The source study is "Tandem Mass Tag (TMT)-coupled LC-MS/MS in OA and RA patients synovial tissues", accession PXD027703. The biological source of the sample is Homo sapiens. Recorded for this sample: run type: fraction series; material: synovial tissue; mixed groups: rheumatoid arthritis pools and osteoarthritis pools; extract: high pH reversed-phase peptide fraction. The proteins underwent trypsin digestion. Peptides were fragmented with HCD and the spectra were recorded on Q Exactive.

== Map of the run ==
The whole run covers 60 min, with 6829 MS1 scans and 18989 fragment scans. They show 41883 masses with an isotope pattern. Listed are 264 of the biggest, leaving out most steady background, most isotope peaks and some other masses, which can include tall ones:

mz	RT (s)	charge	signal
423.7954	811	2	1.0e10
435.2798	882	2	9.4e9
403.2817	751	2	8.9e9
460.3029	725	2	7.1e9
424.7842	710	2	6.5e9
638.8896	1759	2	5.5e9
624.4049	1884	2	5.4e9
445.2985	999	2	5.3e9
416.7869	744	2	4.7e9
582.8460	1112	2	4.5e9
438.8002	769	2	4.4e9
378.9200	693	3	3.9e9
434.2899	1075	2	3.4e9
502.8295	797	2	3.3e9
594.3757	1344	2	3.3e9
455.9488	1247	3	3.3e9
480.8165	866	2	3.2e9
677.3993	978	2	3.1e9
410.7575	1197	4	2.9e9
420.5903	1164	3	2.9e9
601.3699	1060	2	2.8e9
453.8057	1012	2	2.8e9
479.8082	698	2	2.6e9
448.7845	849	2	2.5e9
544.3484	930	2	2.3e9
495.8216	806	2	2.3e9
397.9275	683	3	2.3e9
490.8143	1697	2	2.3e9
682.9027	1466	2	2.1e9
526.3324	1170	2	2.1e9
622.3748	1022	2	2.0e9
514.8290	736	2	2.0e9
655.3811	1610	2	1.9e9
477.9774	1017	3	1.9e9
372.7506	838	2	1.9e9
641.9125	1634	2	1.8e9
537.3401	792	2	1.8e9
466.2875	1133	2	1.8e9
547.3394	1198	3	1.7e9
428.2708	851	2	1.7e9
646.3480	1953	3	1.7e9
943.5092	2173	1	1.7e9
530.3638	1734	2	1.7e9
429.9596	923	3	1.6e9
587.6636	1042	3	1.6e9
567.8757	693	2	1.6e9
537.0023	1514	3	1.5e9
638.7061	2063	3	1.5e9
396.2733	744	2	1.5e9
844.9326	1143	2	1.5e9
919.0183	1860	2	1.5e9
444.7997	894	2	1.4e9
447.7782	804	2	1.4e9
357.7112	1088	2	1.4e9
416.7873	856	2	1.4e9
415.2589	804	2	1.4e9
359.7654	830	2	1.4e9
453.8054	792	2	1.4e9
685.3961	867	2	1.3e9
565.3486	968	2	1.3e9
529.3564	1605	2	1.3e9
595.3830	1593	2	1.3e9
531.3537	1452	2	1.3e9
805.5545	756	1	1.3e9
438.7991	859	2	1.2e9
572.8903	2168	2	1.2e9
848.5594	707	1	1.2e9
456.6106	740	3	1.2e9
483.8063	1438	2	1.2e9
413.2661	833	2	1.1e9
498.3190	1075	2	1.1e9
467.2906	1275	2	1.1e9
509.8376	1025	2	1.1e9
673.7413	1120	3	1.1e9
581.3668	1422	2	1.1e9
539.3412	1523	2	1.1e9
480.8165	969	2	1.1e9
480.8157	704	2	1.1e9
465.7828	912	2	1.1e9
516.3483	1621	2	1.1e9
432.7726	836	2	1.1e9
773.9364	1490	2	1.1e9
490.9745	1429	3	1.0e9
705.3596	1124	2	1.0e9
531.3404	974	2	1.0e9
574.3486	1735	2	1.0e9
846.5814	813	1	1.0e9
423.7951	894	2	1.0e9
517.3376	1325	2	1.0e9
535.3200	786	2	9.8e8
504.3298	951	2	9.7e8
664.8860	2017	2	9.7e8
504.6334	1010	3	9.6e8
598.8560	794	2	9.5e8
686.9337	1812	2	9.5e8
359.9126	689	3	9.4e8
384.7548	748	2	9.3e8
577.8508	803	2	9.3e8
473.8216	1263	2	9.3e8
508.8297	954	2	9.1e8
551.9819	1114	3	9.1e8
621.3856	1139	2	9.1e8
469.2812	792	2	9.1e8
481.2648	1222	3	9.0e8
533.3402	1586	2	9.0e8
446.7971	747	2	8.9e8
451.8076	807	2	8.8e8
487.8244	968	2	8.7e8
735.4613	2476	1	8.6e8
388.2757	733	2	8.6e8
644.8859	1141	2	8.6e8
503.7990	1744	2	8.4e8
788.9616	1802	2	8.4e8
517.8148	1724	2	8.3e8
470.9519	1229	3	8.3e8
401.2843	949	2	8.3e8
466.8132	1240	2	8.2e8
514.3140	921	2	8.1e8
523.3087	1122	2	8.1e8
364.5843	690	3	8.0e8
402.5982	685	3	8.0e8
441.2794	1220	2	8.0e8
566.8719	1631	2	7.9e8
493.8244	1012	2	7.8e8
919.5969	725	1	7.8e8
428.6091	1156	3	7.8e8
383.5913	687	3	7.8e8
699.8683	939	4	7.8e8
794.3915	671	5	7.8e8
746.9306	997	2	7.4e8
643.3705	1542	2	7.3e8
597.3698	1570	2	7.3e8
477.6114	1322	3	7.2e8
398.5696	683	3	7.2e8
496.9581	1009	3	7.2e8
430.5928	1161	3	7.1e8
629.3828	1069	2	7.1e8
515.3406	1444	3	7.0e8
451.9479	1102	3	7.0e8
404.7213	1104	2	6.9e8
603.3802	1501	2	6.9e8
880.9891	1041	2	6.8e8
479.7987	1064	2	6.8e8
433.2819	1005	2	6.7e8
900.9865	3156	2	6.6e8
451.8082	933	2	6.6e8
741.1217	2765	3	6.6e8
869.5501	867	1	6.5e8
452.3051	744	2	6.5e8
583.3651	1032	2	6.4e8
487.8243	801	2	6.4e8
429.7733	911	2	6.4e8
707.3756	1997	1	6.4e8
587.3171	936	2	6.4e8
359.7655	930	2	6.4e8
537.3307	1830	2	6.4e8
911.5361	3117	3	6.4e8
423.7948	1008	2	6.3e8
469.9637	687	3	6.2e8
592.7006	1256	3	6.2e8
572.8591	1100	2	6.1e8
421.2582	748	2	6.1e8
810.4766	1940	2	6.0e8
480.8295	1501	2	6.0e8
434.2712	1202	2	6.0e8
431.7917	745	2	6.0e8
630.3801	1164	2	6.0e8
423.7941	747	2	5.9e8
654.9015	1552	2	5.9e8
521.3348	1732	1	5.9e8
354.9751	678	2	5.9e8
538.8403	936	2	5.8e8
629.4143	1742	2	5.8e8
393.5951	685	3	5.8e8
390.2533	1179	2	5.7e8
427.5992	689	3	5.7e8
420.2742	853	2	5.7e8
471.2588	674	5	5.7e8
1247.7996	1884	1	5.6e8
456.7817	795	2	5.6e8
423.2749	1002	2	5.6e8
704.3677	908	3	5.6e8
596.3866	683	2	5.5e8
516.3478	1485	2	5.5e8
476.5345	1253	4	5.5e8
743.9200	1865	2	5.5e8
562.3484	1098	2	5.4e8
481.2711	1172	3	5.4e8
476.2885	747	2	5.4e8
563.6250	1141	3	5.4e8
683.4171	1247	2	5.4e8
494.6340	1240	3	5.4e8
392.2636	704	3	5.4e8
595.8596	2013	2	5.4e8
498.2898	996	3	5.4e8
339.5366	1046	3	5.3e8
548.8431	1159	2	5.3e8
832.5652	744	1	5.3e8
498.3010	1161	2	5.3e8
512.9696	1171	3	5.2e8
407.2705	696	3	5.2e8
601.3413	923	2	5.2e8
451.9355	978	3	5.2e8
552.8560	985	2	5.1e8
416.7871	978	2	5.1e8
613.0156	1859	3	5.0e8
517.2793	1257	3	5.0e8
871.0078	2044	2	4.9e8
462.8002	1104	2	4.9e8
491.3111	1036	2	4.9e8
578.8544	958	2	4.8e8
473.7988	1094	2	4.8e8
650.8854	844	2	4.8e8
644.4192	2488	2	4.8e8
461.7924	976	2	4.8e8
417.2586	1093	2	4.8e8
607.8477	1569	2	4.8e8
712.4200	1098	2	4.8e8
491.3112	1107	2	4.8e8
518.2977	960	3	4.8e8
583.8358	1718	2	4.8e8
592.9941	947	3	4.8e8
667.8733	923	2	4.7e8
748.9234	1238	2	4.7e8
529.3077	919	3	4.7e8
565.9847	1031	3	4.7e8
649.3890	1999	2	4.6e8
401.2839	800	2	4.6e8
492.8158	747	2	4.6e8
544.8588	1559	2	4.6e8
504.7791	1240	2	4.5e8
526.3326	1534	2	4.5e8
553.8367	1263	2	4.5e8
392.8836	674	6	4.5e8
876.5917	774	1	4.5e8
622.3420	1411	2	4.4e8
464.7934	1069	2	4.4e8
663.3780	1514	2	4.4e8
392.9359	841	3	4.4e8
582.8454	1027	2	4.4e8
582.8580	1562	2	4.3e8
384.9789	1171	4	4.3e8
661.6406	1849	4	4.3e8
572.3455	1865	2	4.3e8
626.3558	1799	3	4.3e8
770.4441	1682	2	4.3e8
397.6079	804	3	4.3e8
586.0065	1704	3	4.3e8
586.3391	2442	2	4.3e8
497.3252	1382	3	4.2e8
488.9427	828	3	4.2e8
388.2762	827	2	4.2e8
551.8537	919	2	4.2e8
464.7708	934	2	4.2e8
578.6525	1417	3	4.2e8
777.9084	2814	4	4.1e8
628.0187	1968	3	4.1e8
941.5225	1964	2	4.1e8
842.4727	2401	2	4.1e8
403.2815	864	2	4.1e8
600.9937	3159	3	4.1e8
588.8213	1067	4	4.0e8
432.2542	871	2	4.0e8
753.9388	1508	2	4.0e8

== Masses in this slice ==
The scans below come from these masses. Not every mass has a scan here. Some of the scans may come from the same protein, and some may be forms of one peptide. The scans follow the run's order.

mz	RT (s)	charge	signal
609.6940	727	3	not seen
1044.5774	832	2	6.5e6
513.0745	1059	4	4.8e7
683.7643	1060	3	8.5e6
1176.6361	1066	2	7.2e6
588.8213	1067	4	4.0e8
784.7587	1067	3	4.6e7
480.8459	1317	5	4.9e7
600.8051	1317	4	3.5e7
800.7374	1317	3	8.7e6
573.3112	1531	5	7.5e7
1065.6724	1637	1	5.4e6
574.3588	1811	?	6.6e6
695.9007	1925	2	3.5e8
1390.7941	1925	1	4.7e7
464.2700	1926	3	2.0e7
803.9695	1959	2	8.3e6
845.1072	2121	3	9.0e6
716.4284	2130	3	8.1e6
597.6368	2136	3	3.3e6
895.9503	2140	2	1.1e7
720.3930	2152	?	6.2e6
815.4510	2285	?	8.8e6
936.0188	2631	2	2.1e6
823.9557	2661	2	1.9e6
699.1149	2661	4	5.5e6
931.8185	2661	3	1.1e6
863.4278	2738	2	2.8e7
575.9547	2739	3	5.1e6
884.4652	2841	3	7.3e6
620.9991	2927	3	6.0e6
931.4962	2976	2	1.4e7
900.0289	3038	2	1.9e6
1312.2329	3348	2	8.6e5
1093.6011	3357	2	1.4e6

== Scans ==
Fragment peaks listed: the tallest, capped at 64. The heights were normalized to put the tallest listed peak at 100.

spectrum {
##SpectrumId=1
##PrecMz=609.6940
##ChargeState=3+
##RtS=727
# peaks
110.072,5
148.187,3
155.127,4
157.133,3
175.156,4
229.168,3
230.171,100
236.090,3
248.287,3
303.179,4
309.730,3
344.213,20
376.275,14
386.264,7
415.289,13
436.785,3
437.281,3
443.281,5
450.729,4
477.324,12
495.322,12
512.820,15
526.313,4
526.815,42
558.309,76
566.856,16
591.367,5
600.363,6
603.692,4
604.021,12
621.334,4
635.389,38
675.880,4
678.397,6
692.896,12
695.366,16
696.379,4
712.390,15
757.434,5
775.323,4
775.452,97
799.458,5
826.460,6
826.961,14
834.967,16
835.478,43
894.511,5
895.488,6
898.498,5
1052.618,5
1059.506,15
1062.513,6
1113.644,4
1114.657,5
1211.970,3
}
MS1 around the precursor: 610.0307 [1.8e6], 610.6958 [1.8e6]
Explained peaks:
110.072: H immonium
230.171: intact tag
344.213: b1
376.275: y1
415.289: a2
443.281: b2
477.324: y2
495.322: int(HK[+229.1629])
526.815: b5(2+)
558.309: b3
566.856: y6(2+)
591.367: y3
603.692: precursor-18(3+)
604.021: precursor-17(3+)
635.389: y7(2+)
675.880: b8(2+)
678.397: y4
692.896: y8(2+)
695.366: b4
757.434: y5-18
775.452: y5
1052.618: b5
Best match: [+229.1629]-NVDHK[+229.1629]PSNTK[+229.1629] [99%]
Source protein: Immunoglobulin heavy constant gamma 2 (IGHG2, P01859) (or a close relative)

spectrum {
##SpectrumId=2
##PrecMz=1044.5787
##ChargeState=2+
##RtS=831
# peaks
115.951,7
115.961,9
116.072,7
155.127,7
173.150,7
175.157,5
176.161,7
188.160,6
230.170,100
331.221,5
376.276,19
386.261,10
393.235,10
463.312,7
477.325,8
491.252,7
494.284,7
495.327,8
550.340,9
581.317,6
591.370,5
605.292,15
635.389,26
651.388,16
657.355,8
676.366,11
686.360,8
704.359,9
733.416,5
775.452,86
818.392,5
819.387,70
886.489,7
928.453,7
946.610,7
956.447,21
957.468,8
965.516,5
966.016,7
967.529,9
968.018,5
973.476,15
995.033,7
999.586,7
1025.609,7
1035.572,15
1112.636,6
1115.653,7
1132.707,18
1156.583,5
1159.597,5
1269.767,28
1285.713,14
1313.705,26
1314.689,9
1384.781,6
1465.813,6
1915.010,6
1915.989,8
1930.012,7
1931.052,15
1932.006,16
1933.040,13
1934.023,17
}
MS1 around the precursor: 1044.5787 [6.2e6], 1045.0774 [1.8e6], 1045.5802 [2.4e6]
Compared with scan 1, this peptide measures about 261.08 Da heavier. Recurring here: that scan's y1, y2, y3, y5 and y7(2+). Shifted by that mass: that scan's b1 to 605.292 (b3 here), b2 to 704.359 (b4 here), b3 to 819.387 (b5 here), b4 to 956.447 (b6 here), b5 to 1313.705 (b7 here).
Explained peaks:
230.170: intact tag
331.221: b1
376.276: y1
477.325: y2
491.252: b2
495.327: int(HK[+229.1629])
591.370: y3
605.292: b3
635.389: y7(2+)
657.355: b7(2+)
676.366: a4
704.359: b4
775.452: y5
819.387: b5
928.453: a6
956.447: b6
1035.572: precursor-18(2+)
1132.707: y6
1269.767: y7
1285.713: a7
1313.705: b7
Best match: [+229.1629]-TC[+57.0215]NVDHK[+229.1629]PSNTK[+229.1629] [99%]
Source protein: Immunoglobulin heavy constant gamma 2 (IGHG2, P01859) (or a close relative)

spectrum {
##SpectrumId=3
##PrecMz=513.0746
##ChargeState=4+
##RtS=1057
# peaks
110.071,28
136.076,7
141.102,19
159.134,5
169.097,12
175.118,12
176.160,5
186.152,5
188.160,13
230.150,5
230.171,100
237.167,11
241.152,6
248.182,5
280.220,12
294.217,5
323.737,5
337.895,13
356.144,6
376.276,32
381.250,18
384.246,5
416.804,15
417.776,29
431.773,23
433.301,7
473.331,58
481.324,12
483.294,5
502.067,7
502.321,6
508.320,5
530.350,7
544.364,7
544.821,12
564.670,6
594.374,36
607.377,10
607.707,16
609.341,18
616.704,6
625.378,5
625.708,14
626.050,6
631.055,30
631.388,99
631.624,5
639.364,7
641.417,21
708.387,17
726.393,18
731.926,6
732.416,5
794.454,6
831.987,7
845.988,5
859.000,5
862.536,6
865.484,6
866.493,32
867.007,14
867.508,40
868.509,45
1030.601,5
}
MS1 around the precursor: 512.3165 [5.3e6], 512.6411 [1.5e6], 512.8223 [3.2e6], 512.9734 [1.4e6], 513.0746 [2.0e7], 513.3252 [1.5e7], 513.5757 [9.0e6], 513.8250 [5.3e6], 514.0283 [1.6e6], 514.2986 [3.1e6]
Explained peaks:
230.171: intact tag
294.217: b1(2+)
376.276: y1
381.250: b3(2+)
416.804: y3(2+)
431.773: b4(2+)
481.324: y4(2+)
544.821: b6(2+)
594.374: y6(2+)
609.341: b7(2+)
731.926: y9(2+)
862.536: b4
Best match: [+229.1629]-K[+229.1629]SSTPEEVK[+229.1629]K[+229.1629] [99%]
Source protein: Cofilin-1 (CFL1, P23528)

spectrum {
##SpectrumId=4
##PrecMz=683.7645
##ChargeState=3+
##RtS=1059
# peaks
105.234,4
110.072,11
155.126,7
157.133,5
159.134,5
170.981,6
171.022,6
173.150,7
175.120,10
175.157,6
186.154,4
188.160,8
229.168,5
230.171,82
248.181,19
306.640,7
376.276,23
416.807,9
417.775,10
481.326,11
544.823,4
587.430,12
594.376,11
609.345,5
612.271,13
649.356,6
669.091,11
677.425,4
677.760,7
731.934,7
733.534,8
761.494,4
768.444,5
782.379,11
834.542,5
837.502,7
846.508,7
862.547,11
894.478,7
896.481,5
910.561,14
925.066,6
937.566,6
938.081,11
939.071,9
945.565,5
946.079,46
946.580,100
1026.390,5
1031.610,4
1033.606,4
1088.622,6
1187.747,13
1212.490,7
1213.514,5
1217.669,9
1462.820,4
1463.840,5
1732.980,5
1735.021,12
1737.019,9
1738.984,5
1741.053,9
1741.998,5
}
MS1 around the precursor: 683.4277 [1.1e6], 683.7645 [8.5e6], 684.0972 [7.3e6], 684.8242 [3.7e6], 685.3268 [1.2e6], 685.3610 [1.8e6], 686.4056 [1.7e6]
The same neutral mass as scan 3, at another charge and at about the same time. Shared peaks include that scan's b4, b6(2+), b7(2+), y1, y3(2+), y4(2+), y6(2+) and y9(2+).
Explained peaks:
230.171: intact tag
376.276: y1
416.807: y3(2+)
481.326: y4(2+)
544.823: b6(2+)
587.430: b1
594.376: y6(2+)
609.345: b7(2+)
677.760: precursor-18(3+)
731.934: y9(2+)
733.534: y2
761.494: b3
834.542: a4
837.502: b9(2+)
862.547: b4
1088.622: b6
1187.747: y6
1217.669: b7
Best match: [+229.1629]-K[+229.1629]SSTPEEVK[+229.1629]K[+229.1629] [99%]
Source protein: Cofilin-1 (CFL1, P23528)

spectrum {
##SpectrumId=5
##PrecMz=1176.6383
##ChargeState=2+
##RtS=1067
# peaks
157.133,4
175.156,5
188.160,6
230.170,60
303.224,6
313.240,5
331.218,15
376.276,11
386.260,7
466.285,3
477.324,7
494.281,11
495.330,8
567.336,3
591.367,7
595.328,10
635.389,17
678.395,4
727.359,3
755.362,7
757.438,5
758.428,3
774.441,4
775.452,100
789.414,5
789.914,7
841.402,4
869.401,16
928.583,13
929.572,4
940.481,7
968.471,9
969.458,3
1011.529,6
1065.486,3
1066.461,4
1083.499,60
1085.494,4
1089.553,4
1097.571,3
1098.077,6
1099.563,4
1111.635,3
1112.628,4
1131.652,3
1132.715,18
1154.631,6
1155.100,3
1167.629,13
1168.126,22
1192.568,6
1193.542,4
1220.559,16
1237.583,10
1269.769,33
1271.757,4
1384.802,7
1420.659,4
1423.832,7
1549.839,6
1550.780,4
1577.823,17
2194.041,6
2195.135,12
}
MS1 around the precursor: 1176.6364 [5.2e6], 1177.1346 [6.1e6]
Against scan 2, the neutral mass is about 264.12 Da heavier. The peaks in common include that scan's b1, y1, y2, y3, y5, y6, y7 and y7(2+). Shifted by that mass: scan 2's b2 to 755.362 (b4 here), b3 to 869.401 (b5 here), b4 to 968.471 (b6 here), b5 to 1083.499 (b7 here), b6 to 1220.559 (b8 here).
Explained peaks:
230.170: intact tag
303.224: a1
331.218: b1
376.276: y1
466.285: a2
477.324: y2
494.281: b2
567.336: a3
591.367: y3
595.328: b3
635.389: y7(2+)
678.395: y4
755.362: b4
757.438: y5-18
758.428: y5-17
775.452: y5
789.414: b9(2+)
789.914: b9(2+) isotope
869.401: b5
940.481: a6
968.471: b6
1011.529: y13(2+)
1065.486: b7-18
1083.499: b7
1132.715: y6
1167.629: precursor-18(2+)
1168.126: precursor-17(2+)
1192.568: a8
1220.559: b8
1269.769: y7
1384.802: y8
1577.823: b9
Best match: [+229.1629]-TYTC[+57.0215]NVDHK[+229.1629]PSNTK[+229.1629] [99%]
Source protein: Immunoglobulin heavy constant gamma 2 (IGHG2, P01859) (or a close relative)

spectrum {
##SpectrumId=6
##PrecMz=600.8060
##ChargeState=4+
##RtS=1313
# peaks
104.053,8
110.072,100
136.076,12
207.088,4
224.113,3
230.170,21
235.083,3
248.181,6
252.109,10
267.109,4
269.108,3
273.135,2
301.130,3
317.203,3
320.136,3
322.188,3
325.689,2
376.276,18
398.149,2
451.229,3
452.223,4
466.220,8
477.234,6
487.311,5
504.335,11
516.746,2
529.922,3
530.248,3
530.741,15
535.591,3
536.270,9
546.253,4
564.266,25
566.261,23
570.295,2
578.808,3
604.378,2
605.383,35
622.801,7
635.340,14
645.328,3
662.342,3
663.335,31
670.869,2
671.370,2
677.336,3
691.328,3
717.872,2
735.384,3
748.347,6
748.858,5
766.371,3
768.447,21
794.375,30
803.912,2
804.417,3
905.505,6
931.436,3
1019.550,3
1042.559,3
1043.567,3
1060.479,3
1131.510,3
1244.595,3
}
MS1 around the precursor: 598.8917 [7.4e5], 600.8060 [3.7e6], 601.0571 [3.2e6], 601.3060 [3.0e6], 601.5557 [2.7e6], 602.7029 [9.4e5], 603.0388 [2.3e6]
Explained peaks:
104.053: M immonium
110.072: H immonium
136.076: Y immonium
224.113: int(HN-28)
230.170: intact tag
252.109: int(HN)
267.109: int(HE)
269.108: int(MH)
273.135: int(HY-28)
301.130: int(HY)
317.203: b1
322.188: int(ALH)
376.276: y1
398.149: int(MHE)
451.229: int(HEAL)
466.220: b6(2+)
477.234: b2
487.311: y2-17
504.335: y2
530.741: b7(2+)
536.270: a3
546.253: b3-18
564.266: b3
566.261: b8(2+)
570.295: y7-17(2+)
578.808: y7(2+)
605.383: y3
622.801: b9(2+)
635.340: a4
645.328: b4-18
663.335: b4
670.869: y9(2+)
671.370: y9(2+) isotope
691.328: b10(2+)
735.384: y10(2+)
748.347: b11(2+)
768.447: y4
794.375: b5
803.912: y11(2+)
804.417: y11(2+) isotope
905.505: y5
931.436: b6
1019.550: y6
1060.479: b7
1131.510: b8
1244.595: b9
Best match: [+229.1629]-SC[+57.0215]SVMHEALHNHYTQK[+229.1629] [99%]
Source protein: Immunoglobulin heavy constant gamma 2 (IGHG2, P01859) (or a close relative)

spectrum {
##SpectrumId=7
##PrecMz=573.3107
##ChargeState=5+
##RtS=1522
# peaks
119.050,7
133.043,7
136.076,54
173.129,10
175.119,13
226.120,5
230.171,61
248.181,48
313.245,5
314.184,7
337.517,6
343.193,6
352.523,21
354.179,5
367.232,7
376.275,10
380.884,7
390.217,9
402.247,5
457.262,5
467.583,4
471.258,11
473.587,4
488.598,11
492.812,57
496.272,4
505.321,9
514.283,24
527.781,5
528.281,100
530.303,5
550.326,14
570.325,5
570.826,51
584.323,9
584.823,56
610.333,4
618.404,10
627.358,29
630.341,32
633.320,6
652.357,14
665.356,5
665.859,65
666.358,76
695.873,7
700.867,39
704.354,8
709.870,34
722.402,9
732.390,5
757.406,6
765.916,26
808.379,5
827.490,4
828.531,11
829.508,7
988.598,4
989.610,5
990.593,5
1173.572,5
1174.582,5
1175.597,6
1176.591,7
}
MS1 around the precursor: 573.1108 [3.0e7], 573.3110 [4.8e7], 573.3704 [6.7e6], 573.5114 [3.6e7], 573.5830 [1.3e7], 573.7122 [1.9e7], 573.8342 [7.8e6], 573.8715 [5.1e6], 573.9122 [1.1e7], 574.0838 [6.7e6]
Explained peaks: -
Best match: no reliable match

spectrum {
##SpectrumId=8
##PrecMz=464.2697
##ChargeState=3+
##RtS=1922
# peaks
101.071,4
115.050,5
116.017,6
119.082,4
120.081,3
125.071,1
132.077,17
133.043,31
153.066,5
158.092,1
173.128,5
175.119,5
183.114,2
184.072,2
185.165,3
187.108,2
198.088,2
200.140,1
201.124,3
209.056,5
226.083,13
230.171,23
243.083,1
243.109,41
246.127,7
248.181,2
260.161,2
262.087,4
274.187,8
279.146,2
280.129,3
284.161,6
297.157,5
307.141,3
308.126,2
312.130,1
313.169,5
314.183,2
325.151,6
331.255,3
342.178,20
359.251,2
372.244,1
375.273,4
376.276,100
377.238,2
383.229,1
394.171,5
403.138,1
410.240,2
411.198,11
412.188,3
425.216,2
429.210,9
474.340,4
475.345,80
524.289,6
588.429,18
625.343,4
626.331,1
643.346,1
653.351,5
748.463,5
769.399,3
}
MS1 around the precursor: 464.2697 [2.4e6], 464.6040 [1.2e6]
Explained peaks:
101.071: Q immonium
133.043: C(cam) immonium
173.128: int(SL-28)
183.114: int(SL-18)
187.108: int(VS)
201.124: int(SL)
226.083: b2-17
230.171: intact tag
243.109: b2
262.087: int(TC[+57.0215])
314.183: a3
325.151: b3-17
342.178: b3
359.251: y1-17
376.276: y1
411.198: b4-18
412.188: b4-17
429.210: b4
475.345: y2
524.289: b5-18
588.429: y3
643.346: b6
748.463: y4
Best match: NQVSLTC[+57.0215]LVK[+229.1629] [99%]
Source protein: Immunoglobulin heavy constant gamma 2 (IGHG2, P01859) (or a close relative)

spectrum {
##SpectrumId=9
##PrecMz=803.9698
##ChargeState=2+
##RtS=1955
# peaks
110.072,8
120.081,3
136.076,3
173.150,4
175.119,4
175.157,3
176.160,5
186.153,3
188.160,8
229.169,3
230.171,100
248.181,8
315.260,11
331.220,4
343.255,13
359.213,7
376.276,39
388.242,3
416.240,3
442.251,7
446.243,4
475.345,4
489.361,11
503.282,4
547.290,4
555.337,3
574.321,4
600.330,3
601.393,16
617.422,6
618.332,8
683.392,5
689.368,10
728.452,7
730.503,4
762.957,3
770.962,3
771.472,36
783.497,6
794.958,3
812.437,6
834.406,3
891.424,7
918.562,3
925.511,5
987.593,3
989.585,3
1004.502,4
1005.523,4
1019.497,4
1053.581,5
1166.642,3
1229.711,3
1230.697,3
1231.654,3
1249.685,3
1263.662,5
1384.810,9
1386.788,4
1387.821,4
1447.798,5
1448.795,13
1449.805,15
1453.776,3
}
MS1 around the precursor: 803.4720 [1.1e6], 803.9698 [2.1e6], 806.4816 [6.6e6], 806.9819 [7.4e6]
Explained peaks:
230.171: intact tag
331.220: a1
359.213: b1
376.276: y1
446.243: b2
475.345: y2
547.290: b3
600.330: b4-18
618.332: b4
689.368: b5
794.958: precursor-18(2+)
918.562: y6
989.585: y7
1019.497: b8
1230.697: y10-18
1231.654: b10
Best match: [+229.1629]-ESTAALGC[+57.0215]LVK[+229.1629] [99%]
Source protein: Immunoglobulin heavy constant gamma 2 (IGHG2, P01859) (or a close relative)

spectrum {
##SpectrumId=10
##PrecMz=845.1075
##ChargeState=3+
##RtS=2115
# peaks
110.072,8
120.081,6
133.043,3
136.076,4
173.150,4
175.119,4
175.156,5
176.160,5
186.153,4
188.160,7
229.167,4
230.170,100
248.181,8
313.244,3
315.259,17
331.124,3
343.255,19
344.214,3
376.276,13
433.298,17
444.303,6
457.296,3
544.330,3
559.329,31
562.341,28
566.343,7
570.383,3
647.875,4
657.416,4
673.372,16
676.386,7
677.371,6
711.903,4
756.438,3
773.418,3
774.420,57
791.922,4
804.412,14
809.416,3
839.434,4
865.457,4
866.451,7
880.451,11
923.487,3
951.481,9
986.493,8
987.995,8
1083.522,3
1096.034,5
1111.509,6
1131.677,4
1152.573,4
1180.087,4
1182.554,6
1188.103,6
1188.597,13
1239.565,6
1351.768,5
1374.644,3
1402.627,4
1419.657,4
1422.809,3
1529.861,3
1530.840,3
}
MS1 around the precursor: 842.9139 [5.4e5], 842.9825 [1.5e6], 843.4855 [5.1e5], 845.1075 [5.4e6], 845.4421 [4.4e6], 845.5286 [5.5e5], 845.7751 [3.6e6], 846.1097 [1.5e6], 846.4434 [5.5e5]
Explained peaks:
120.081: F immonium
133.043: C(cam) immonium
136.076: Y immonium
230.170: intact tag
315.259: a1
331.124: int(TDN)
343.255: b1
376.276: y1
433.298: y2
444.303: b2
544.330: y3-18
559.329: b3
562.341: y3
566.343: y6(2+)
647.875: y7(2+)
673.372: b4
676.386: y8(2+)
677.371: y4
711.903: y9(2+)
774.420: y5
791.922: y10(2+)
804.412: b5
839.434: precursor-17(3+)
865.457: y11(2+)
880.451: b11(2+)
923.487: a6
951.481: b6
986.493: b13(2+)
987.995: y13(2+)
1083.522: a7
1096.034: y15(2+)
1111.509: b7
1131.677: y6
1182.554: b8
1239.565: b9
1351.768: y8
1374.644: a10
1402.627: b10
1422.809: y9
Best match: [+229.1629]-ITDNMFC[+57.0215]AGYK[+229.1629]PDEGK[+229.1629] [99%]
Source protein: Prothrombin (F2, P00734)

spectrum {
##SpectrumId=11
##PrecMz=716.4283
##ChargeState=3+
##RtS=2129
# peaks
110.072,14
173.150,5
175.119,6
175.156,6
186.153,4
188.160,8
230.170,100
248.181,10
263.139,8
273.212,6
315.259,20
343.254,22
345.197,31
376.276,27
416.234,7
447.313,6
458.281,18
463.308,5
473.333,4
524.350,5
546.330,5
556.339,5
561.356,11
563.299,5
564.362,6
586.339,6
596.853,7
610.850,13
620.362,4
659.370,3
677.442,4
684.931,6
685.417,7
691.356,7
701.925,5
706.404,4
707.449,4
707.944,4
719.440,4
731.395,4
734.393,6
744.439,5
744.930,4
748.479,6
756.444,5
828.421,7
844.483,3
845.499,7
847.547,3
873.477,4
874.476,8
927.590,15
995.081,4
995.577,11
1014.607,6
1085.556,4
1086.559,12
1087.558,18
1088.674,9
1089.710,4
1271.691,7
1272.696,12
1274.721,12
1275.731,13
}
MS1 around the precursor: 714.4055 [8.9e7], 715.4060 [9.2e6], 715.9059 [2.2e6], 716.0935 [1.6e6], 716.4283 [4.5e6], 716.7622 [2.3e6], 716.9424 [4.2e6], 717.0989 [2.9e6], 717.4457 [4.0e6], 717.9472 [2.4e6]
Explained peaks:
230.170: intact tag
315.259: a1
343.254: b1
376.276: y1
447.313: y2
458.281: b2
546.330: b5(2+)
561.356: y3
610.850: b6(2+)
659.370: b7(2+)
707.449: y9(2+)
707.944: y9(2+) isotope
734.393: b4
845.499: y11(2+)
927.590: y7
Best match: [+229.1629]-IDFEK[+229.1629]EPLGVNAK[+229.1629] [99%]
Source protein: Cytoplasmic aconitate hydratase (ACO1, P21399)

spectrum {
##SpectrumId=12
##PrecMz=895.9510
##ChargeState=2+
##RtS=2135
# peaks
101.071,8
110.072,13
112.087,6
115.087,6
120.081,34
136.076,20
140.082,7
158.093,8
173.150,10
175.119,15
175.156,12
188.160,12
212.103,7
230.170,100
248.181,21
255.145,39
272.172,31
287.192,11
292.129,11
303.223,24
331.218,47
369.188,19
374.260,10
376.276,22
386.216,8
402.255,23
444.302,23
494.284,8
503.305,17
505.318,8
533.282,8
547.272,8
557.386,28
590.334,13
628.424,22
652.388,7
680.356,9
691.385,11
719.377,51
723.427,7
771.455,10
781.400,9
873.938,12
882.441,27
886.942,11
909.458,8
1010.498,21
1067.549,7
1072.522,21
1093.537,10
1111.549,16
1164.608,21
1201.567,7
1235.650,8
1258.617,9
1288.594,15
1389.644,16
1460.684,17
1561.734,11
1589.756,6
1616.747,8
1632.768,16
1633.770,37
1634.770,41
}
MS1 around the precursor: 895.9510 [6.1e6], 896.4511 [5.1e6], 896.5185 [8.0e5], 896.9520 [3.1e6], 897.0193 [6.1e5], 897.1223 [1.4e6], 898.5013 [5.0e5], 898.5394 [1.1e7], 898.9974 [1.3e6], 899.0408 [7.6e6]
Explained peaks:
101.071: Q immonium
112.087: R-17 immonium
120.081: F immonium
136.076: Y immonium
158.093: y1-17
175.119: y1
212.103: int(NP)
230.170: intact tag
255.145: y2-17
272.172: y2
292.129: int(YQ)
303.223: a1
331.218: b1
369.188: y3-17
374.260: a2
386.216: y3
402.255: b2
503.305: b3
533.282: y4
590.334: b4
680.356: y5
691.385: a5
719.377: b5
781.400: y6
882.441: b6
886.942: precursor-18(2+)
909.458: y7
1010.498: b7
1072.522: y8
1093.537: b8-18
1111.549: b8
1201.567: y9
1258.617: b9
1288.594: y10
1389.644: y11
1460.684: y12
Best match: [+229.1629]-TATSEYQTFFNPR [99%]
Source protein: Prothrombin (F2, P00734)

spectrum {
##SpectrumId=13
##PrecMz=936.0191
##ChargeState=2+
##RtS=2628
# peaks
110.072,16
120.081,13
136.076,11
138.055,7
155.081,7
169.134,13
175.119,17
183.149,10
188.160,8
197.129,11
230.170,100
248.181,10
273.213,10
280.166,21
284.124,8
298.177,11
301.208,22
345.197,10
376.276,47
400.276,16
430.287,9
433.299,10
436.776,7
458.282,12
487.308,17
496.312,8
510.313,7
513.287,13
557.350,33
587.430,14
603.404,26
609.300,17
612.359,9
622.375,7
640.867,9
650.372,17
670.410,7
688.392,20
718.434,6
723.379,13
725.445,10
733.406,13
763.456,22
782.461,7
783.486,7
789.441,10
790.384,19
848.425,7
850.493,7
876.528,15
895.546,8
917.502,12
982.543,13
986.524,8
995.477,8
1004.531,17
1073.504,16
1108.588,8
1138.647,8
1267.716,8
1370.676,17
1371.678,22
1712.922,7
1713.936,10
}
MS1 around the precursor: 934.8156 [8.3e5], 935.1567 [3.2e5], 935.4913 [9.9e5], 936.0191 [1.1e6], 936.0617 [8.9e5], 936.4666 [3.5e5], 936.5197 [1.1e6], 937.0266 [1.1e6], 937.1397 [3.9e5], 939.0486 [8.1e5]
Explained peaks:
120.081: F immonium
136.076: Y immonium
230.170: intact tag
273.213: a1
301.208: b1
376.276: y1
400.276: b2
487.308: b3
622.375: a4
650.372: b4
733.406: y4
763.456: b5
848.425: y5
1108.588: y7
1138.647: b8
Best match: [+229.1629]-AVSYLLFDQNDK[+229.1629] [99%]
Source protein: Cartilage-associated protein (CRTAP, O75718)

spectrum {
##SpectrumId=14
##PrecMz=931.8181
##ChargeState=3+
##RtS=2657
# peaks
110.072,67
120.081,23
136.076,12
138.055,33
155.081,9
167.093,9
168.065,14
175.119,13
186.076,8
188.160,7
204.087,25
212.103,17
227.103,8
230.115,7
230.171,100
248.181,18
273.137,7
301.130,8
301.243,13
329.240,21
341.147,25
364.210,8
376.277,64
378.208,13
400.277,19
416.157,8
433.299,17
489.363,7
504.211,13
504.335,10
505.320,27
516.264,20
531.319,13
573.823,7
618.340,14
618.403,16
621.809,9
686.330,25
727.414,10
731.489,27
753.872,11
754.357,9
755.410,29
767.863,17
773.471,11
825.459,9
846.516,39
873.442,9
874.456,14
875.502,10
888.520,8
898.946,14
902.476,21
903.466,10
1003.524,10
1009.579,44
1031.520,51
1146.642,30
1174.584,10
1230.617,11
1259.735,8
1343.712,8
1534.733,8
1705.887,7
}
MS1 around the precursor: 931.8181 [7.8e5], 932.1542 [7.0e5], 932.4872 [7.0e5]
Explained peaks:
110.072: H immonium
120.081: F immonium
136.076: Y immonium
212.103: int(PN)
227.103: int(EP)
230.171: intact tag
273.137: int(HY-28)
301.130: int(HY)
301.243: a1
329.240: b1
341.147: int(EPN)
376.277: y1
378.208: b5(2+)
400.277: b2
416.157: int(HYD)
504.211: int(PNEY)
505.320: y2
516.264: b7(2+)
531.319: b3
573.823: y7(2+)
618.403: y3
621.809: b9(2+)
686.330: b10(2+)
727.414: a5
731.489: y4
754.357: int(PNEYIH)
755.410: b5
767.863: b11(2+)
846.516: y5
902.476: b6
1003.524: a7
1009.579: y6
1031.520: b7
1146.642: y7
1534.733: b11
Best match: [+229.1629]-VAMSHFEPNEYIHYDLLEK[+229.1629] [99%]
Source protein: Aconitate hydratase, mitochondrial (ACO2, Q99798)

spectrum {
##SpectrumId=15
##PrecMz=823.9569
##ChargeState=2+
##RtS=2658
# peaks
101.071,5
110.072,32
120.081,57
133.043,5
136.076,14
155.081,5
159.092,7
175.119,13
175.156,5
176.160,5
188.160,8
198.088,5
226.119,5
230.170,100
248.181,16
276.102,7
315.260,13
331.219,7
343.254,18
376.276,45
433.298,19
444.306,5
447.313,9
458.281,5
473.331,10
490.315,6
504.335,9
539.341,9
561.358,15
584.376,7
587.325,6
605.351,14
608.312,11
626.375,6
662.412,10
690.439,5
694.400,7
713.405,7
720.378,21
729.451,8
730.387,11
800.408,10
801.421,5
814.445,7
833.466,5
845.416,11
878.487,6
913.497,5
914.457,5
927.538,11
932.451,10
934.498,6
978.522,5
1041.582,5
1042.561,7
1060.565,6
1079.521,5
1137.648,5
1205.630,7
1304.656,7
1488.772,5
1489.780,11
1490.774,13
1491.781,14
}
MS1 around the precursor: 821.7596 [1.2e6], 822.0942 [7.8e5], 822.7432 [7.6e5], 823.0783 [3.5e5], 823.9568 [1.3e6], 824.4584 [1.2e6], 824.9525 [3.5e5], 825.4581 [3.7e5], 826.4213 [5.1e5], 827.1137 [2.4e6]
Explained peaks:
120.081: F immonium
136.076: Y immonium
230.170: intact tag
315.260: a1
343.254: b1
376.276: y1
539.341: y2
605.351: b3
626.375: y3
713.405: y4
720.378: b4
814.445: y5
833.466: b5
927.538: y6
934.498: b6
1042.561: y7
1304.656: y9
Best match: [+229.1629]-LFDDLTSSYK[+229.1629] [99%]
Source protein: Serine/threonine-protein phosphatase 2A 56 kDa regulatory subunit alpha isoform (PPP2R5A, Q15172)

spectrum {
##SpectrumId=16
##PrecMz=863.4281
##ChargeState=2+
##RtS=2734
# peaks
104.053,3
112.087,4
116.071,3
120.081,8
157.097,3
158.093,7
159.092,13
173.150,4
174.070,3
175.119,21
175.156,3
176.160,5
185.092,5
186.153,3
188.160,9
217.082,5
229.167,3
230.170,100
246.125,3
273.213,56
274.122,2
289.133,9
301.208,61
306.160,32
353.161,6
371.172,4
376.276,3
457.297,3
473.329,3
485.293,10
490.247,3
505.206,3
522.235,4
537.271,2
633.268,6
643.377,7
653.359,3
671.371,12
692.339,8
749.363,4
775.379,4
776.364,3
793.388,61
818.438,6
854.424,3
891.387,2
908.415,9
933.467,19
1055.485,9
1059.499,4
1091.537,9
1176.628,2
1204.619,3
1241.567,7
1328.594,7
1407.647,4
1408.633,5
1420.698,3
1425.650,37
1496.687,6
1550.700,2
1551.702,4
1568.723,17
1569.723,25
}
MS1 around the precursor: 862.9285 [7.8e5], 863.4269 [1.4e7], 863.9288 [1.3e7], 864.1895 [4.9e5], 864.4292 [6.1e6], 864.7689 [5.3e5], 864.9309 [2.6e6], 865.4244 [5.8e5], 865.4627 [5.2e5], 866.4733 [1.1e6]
Explained peaks:
104.053: M immonium
112.087: R-17 immonium
120.081: F immonium
157.097: int(PS-28)
158.093: y1-17
159.092: W immonium
175.119: y1
185.092: int(PS)
217.082: int(DT)
230.170: intact tag
273.213: a1
289.133: y2-17
301.208: b1
306.160: y2
353.161: int(PSW-18)
371.172: int(PSW)
457.297: a3
485.293: b3
505.206: y4-17
522.235: y4
633.268: int(PSWFD)
643.377: a4
653.359: b4-18
671.371: b4
692.339: y6
775.379: y7-18
776.364: y7-17
793.388: y7
818.438: b5
854.424: precursor-18(2+)
891.387: y8-17
908.415: y8
933.467: b6
1055.485: y9
1091.537: b8
1176.628: a9
1204.619: b9
1241.567: y10
1328.594: y11
1407.647: y12-18
1408.633: y12-17
1420.698: b11
1425.650: y12
Best match: [+229.1629]-APSWFDTGLSEMR [99%]
Source protein: Alpha-crystallin B chain (CRYAB, P02511)

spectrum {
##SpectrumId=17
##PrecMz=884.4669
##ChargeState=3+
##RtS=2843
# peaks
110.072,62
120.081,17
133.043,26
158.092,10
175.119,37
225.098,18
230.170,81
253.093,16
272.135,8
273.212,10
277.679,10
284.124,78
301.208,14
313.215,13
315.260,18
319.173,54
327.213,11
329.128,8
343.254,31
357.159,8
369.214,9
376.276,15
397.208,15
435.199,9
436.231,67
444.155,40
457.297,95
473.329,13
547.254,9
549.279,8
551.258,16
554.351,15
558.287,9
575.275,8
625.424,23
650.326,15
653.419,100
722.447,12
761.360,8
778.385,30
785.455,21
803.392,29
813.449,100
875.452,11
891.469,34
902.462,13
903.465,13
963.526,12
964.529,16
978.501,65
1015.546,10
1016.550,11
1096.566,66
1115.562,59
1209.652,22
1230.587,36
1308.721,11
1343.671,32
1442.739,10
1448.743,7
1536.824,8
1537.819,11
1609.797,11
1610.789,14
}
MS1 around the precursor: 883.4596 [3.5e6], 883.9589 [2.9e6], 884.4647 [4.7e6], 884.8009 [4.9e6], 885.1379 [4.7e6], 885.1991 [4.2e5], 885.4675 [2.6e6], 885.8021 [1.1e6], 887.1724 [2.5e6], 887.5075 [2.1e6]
Explained peaks:
110.072: H immonium
120.081: F immonium
133.043: C(cam) immonium
158.092: y1-17
175.119: y1
225.098: int(HS)
230.170: intact tag
253.093: int(DH)
272.135: y2-17
284.124: int(PAD)
315.260: a1
329.128: int(C[+57.0215]PA)
343.254: b1
357.159: int(PVC[+57.0215])
397.208: int(PADL)
436.231: y3
444.155: int(C[+57.0215]PAD)
457.297: b2
549.279: y9-18(2+)
551.258: y4
554.351: b3
558.287: y9(2+)
625.424: a4
650.326: y5
653.419: b4
761.360: y6-17
778.385: y6
785.455: a5
813.449: b5
891.469: y7
963.526: b7-18
978.501: y8
1096.566: b8
1115.562: y9
1209.652: b9
1230.587: y10
1308.721: b10
1343.671: y11
1442.739: y12
1536.824: b12
1537.819: y13-18
Best match: [+229.1629]-INPVC[+57.0215]PADLVIDHSIQVDFNR [99%]
Source protein: Cytoplasmic aconitate hydratase (ACO1, P21399)

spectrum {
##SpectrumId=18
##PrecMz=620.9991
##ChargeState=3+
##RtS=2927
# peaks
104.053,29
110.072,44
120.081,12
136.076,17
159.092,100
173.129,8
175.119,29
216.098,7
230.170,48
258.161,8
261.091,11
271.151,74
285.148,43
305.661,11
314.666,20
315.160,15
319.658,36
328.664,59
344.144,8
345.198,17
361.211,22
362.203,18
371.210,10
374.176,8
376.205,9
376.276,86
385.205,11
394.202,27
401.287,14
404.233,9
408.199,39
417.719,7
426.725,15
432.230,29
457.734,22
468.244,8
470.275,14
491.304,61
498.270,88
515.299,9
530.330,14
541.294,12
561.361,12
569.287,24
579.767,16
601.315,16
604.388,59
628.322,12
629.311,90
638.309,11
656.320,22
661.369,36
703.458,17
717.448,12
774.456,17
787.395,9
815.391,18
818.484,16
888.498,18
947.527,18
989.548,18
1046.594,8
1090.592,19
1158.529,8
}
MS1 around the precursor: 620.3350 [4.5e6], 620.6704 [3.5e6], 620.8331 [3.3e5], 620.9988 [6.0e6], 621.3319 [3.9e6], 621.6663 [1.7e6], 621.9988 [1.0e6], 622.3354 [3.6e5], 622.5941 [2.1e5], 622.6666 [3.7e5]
Explained peaks:
104.053: M immonium
110.072: H immonium
159.092: W immonium
230.170: intact tag
315.160: b3(2+)
344.144: int(VED)
361.211: b1
376.276: y1
408.199: b4(2+)
457.734: b5(2+)
470.275: a2
491.304: y2
498.270: b2
579.767: b7(2+)
601.315: a3
604.388: y3
629.311: b3
703.458: y4
787.395: a4
815.391: b4
818.484: y5
947.527: y6
1046.594: y7
1158.529: b7
Best match: [+229.1629]-MHMWVEDVLDK[+229.1629] [99%]
Source protein: Prenylcysteine oxidase 1 (PCYOX1, Q9UHG3)

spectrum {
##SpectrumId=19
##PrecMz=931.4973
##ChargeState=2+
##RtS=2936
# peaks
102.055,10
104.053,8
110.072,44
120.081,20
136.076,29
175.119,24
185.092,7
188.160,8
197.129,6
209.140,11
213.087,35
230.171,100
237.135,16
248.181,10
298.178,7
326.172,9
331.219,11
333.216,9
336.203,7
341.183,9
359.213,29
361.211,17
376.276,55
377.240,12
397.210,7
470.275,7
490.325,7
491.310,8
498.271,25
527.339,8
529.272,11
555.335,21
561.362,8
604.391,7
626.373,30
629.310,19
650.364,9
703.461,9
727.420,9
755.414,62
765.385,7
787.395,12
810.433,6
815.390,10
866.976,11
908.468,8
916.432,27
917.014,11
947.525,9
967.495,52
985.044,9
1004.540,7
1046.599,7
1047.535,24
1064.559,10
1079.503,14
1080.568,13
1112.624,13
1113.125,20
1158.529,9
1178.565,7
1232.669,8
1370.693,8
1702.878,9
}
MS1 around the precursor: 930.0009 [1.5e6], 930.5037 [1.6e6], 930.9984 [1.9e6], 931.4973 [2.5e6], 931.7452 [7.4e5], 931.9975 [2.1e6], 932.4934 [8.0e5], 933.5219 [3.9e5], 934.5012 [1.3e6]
Explained peaks:
102.055: E immonium
104.053: M immonium
110.072: H immonium
230.171: intact tag
333.216: a1
361.211: b1
376.276: y1
470.275: a2
498.271: b2
604.391: y3
629.310: b3
703.461: y4
787.395: a4
815.390: b4
947.525: y6
1046.599: y7
1158.529: b7
1232.669: y8
1370.693: b9
Best match: [+229.1629]-MHMWVEDVLDK[+229.1629] via the M+1 peak [99%]
Source protein: Prenylcysteine oxidase 1 (PCYOX1, Q9UHG3)

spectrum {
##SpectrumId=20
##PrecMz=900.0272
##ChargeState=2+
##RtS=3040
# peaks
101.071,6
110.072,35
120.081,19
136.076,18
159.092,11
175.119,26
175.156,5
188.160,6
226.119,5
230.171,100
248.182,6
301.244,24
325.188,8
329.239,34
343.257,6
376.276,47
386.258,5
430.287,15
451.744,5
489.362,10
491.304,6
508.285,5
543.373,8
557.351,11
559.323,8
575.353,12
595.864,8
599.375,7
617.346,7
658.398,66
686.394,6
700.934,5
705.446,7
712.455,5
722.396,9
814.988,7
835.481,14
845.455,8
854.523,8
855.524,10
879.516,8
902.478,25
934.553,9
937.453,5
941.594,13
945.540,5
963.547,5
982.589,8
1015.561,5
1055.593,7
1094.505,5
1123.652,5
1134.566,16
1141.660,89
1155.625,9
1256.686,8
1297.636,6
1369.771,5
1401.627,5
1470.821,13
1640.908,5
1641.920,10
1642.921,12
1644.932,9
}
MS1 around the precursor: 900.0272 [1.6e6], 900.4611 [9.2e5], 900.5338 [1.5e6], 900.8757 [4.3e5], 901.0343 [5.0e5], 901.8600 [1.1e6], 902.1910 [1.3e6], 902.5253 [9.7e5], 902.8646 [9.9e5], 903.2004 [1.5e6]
Explained peaks:
101.071: Q immonium
175.119: y1
230.171: intact tag
301.244: a1
325.188: int(PVQ)
329.239: b1
430.287: b2
543.373: b3
575.353: y5
658.398: b4
854.523: b6
945.540: y8
1123.652: y10-18
1141.660: y10
1256.686: y11
1369.771: y12
1470.821: y13
Best match: [+229.1629]-VTLDPVQLESSLLR [99%]
Source protein: Microtubule-actin cross-linking factor 1, isoforms 1/2/3/4/5 (MACF1, Q9UPN3)

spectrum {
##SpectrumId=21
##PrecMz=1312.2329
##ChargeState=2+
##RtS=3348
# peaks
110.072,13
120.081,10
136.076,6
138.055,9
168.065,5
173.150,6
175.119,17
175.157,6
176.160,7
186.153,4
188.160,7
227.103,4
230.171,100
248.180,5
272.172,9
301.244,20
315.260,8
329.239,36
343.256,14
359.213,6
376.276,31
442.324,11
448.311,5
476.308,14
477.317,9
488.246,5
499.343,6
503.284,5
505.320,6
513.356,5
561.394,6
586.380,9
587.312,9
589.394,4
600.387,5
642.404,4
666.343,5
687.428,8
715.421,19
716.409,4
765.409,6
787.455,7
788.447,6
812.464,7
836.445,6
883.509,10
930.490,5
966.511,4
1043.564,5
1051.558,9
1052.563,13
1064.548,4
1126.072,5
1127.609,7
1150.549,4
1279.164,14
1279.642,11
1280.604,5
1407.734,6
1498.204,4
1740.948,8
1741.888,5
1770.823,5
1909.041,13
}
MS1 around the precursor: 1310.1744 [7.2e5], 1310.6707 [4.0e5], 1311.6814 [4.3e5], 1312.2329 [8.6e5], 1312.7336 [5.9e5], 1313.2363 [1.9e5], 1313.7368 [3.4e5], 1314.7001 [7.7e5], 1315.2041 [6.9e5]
Explained peaks:
175.119: y1
230.171: intact tag
301.244: a1
329.239: b1
442.324: b2
499.343: b3
586.380: b4
687.428: a5
715.421: b5
812.464: b6
883.509: b7
930.490: y8
1043.564: y9
1740.948: y16
1909.041: b17
Best match: [+229.1629]-VLGSEPAPVSAETLLSQAVEQLR [99%]
Source protein: Pleckstrin homology domain-containing family O member 2 (PLEKHO2, Q8TD55)

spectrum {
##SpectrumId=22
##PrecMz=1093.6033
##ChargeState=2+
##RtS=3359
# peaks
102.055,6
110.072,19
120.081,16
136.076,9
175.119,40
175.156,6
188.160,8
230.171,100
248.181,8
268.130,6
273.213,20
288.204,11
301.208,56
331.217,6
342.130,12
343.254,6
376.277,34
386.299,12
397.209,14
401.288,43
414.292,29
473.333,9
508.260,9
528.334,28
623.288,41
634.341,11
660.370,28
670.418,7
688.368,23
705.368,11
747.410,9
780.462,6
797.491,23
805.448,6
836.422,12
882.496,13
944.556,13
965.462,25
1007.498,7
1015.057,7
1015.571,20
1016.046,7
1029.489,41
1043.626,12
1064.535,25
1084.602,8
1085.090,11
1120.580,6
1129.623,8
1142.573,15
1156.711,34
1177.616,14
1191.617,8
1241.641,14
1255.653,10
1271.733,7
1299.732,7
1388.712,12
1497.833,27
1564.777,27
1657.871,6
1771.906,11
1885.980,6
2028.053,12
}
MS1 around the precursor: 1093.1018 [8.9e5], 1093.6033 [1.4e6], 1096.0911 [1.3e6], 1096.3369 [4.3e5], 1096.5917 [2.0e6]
Explained peaks:
102.055: E immonium
120.081: F immonium
175.119: y1
230.171: intact tag
273.213: a1
288.204: y2
301.208: b1
342.130: int(PED)
386.299: a2
397.209: int(PALD)
401.288: y3
414.292: b2
528.334: b3
660.370: a4
688.368: b4
780.462: y7-17
797.491: y7
944.556: y8
1029.489: b7
1043.626: y9
1142.573: b8
1156.711: y10
1241.641: b9
1271.733: y11
1388.712: b10
1497.833: y13
1657.871: y14
1771.906: y15
Best match: [+229.1629]-AINC[+57.0215]PEDIVFPALDILR via the M+1 peak [90%]

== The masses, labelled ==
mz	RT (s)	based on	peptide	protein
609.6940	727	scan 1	[+229.1629]-NVDHK[+229.1629]PSNTK[+229.1629]	IGHG2 (or a close relative)
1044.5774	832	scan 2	[+229.1629]-TC[+57.0215]NVDHK[+229.1629]PSNTK[+229.1629]	IGHG2 (or a close relative)
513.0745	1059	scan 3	[+229.1629]-K[+229.1629]SSTPEEVK[+229.1629]K[+229.1629]	CFL1
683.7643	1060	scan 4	[+229.1629]-K[+229.1629]SSTPEEVK[+229.1629]K[+229.1629]	CFL1
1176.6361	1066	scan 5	[+229.1629]-TYTC[+57.0215]NVDHK[+229.1629]PSNTK[+229.1629]	IGHG2 (or a close relative)
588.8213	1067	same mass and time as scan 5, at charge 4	[+229.1629]-TYTC[+57.0215]NVDHK[+229.1629]PSNTK[+229.1629]	IGHG2 (or a close relative)
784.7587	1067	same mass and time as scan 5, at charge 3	[+229.1629]-TYTC[+57.0215]NVDHK[+229.1629]PSNTK[+229.1629]	IGHG2 (or a close relative)
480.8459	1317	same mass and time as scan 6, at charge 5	[+229.1629]-SC[+57.0215]SVMHEALHNHYTQK[+229.1629]	IGHG2 (or a close relative)
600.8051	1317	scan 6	[+229.1629]-SC[+57.0215]SVMHEALHNHYTQK[+229.1629]	IGHG2 (or a close relative)
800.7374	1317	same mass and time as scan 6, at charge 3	[+229.1629]-SC[+57.0215]SVMHEALHNHYTQK[+229.1629]	IGHG2 (or a close relative)
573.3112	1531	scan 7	unlabelled	-
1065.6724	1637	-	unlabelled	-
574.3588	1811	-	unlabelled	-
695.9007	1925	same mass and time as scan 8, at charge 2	NQVSLTC[+57.0215]LVK[+229.1629]	IGHG2 (or a close relative)
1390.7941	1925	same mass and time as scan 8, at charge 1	NQVSLTC[+57.0215]LVK[+229.1629]	IGHG2 (or a close relative)
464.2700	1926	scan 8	NQVSLTC[+57.0215]LVK[+229.1629]	IGHG2 (or a close relative)
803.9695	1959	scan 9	[+229.1629]-ESTAALGC[+57.0215]LVK[+229.1629]	IGHG2 (or a close relative)
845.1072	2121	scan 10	[+229.1629]-ITDNMFC[+57.0215]AGYK[+229.1629]PDEGK[+229.1629]	F2
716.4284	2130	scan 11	[+229.1629]-IDFEK[+229.1629]EPLGVNAK[+229.1629]	ACO1
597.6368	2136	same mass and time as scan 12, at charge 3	[+229.1629]-TATSEYQTFFNPR	F2
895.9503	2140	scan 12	[+229.1629]-TATSEYQTFFNPR	F2
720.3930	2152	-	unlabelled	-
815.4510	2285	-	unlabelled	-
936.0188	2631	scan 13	[+229.1629]-AVSYLLFDQNDK[+229.1629]	CRTAP
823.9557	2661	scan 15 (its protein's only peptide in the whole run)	[+229.1629]-LFDDLTSSYK[+229.1629]	PPP2R5A (rests on one peptide)
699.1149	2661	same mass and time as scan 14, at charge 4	[+229.1629]-VAMSHFEPNEYIHYDLLEK[+229.1629]	ACO2
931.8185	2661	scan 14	[+229.1629]-VAMSHFEPNEYIHYDLLEK[+229.1629]	ACO2
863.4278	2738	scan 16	[+229.1629]-APSWFDTGLSEMR	CRYAB
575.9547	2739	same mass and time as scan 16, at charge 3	[+229.1629]-APSWFDTGLSEMR	CRYAB
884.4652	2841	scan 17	[+229.1629]-INPVC[+57.0215]PADLVIDHSIQVDFNR	ACO1
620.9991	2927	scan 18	[+229.1629]-MHMWVEDVLDK[+229.1629]	PCYOX1
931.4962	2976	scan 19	[+229.1629]-MHMWVEDVLDK[+229.1629] via the M+1 peak	PCYOX1
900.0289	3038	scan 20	[+229.1629]-VTLDPVQLESSLLR	MACF1
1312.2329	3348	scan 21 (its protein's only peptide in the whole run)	[+229.1629]-VLGSEPAPVSAETLLSQAVEQLR	PLEKHO2 (rests on one peptide)
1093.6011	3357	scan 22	[+229.1629]-AINC[+57.0215]PEDIVFPALDILR via the M+1 peak	-

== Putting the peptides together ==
- Scans 1, 2, 5, 6, 8 and 9: 6 peptides of Immunoglobulin heavy constant gamma 2 (IGHG2, P01859). These scans cover residues 20-30, 80-93, 240-249 and 303-318 of its 395 residues. Each could also come from a close relative.
- Scans 10 and 12: 2 peptides of Prothrombin (F2, P00734). These scans cover residues 315-327 and 544-559 of its 622 residues.
- Scans 11 and 17: 2 peptides of Cytoplasmic aconitate hydratase (ACO1, P21399). These scans cover residues 114-134 and 568-580 of its 889 residues.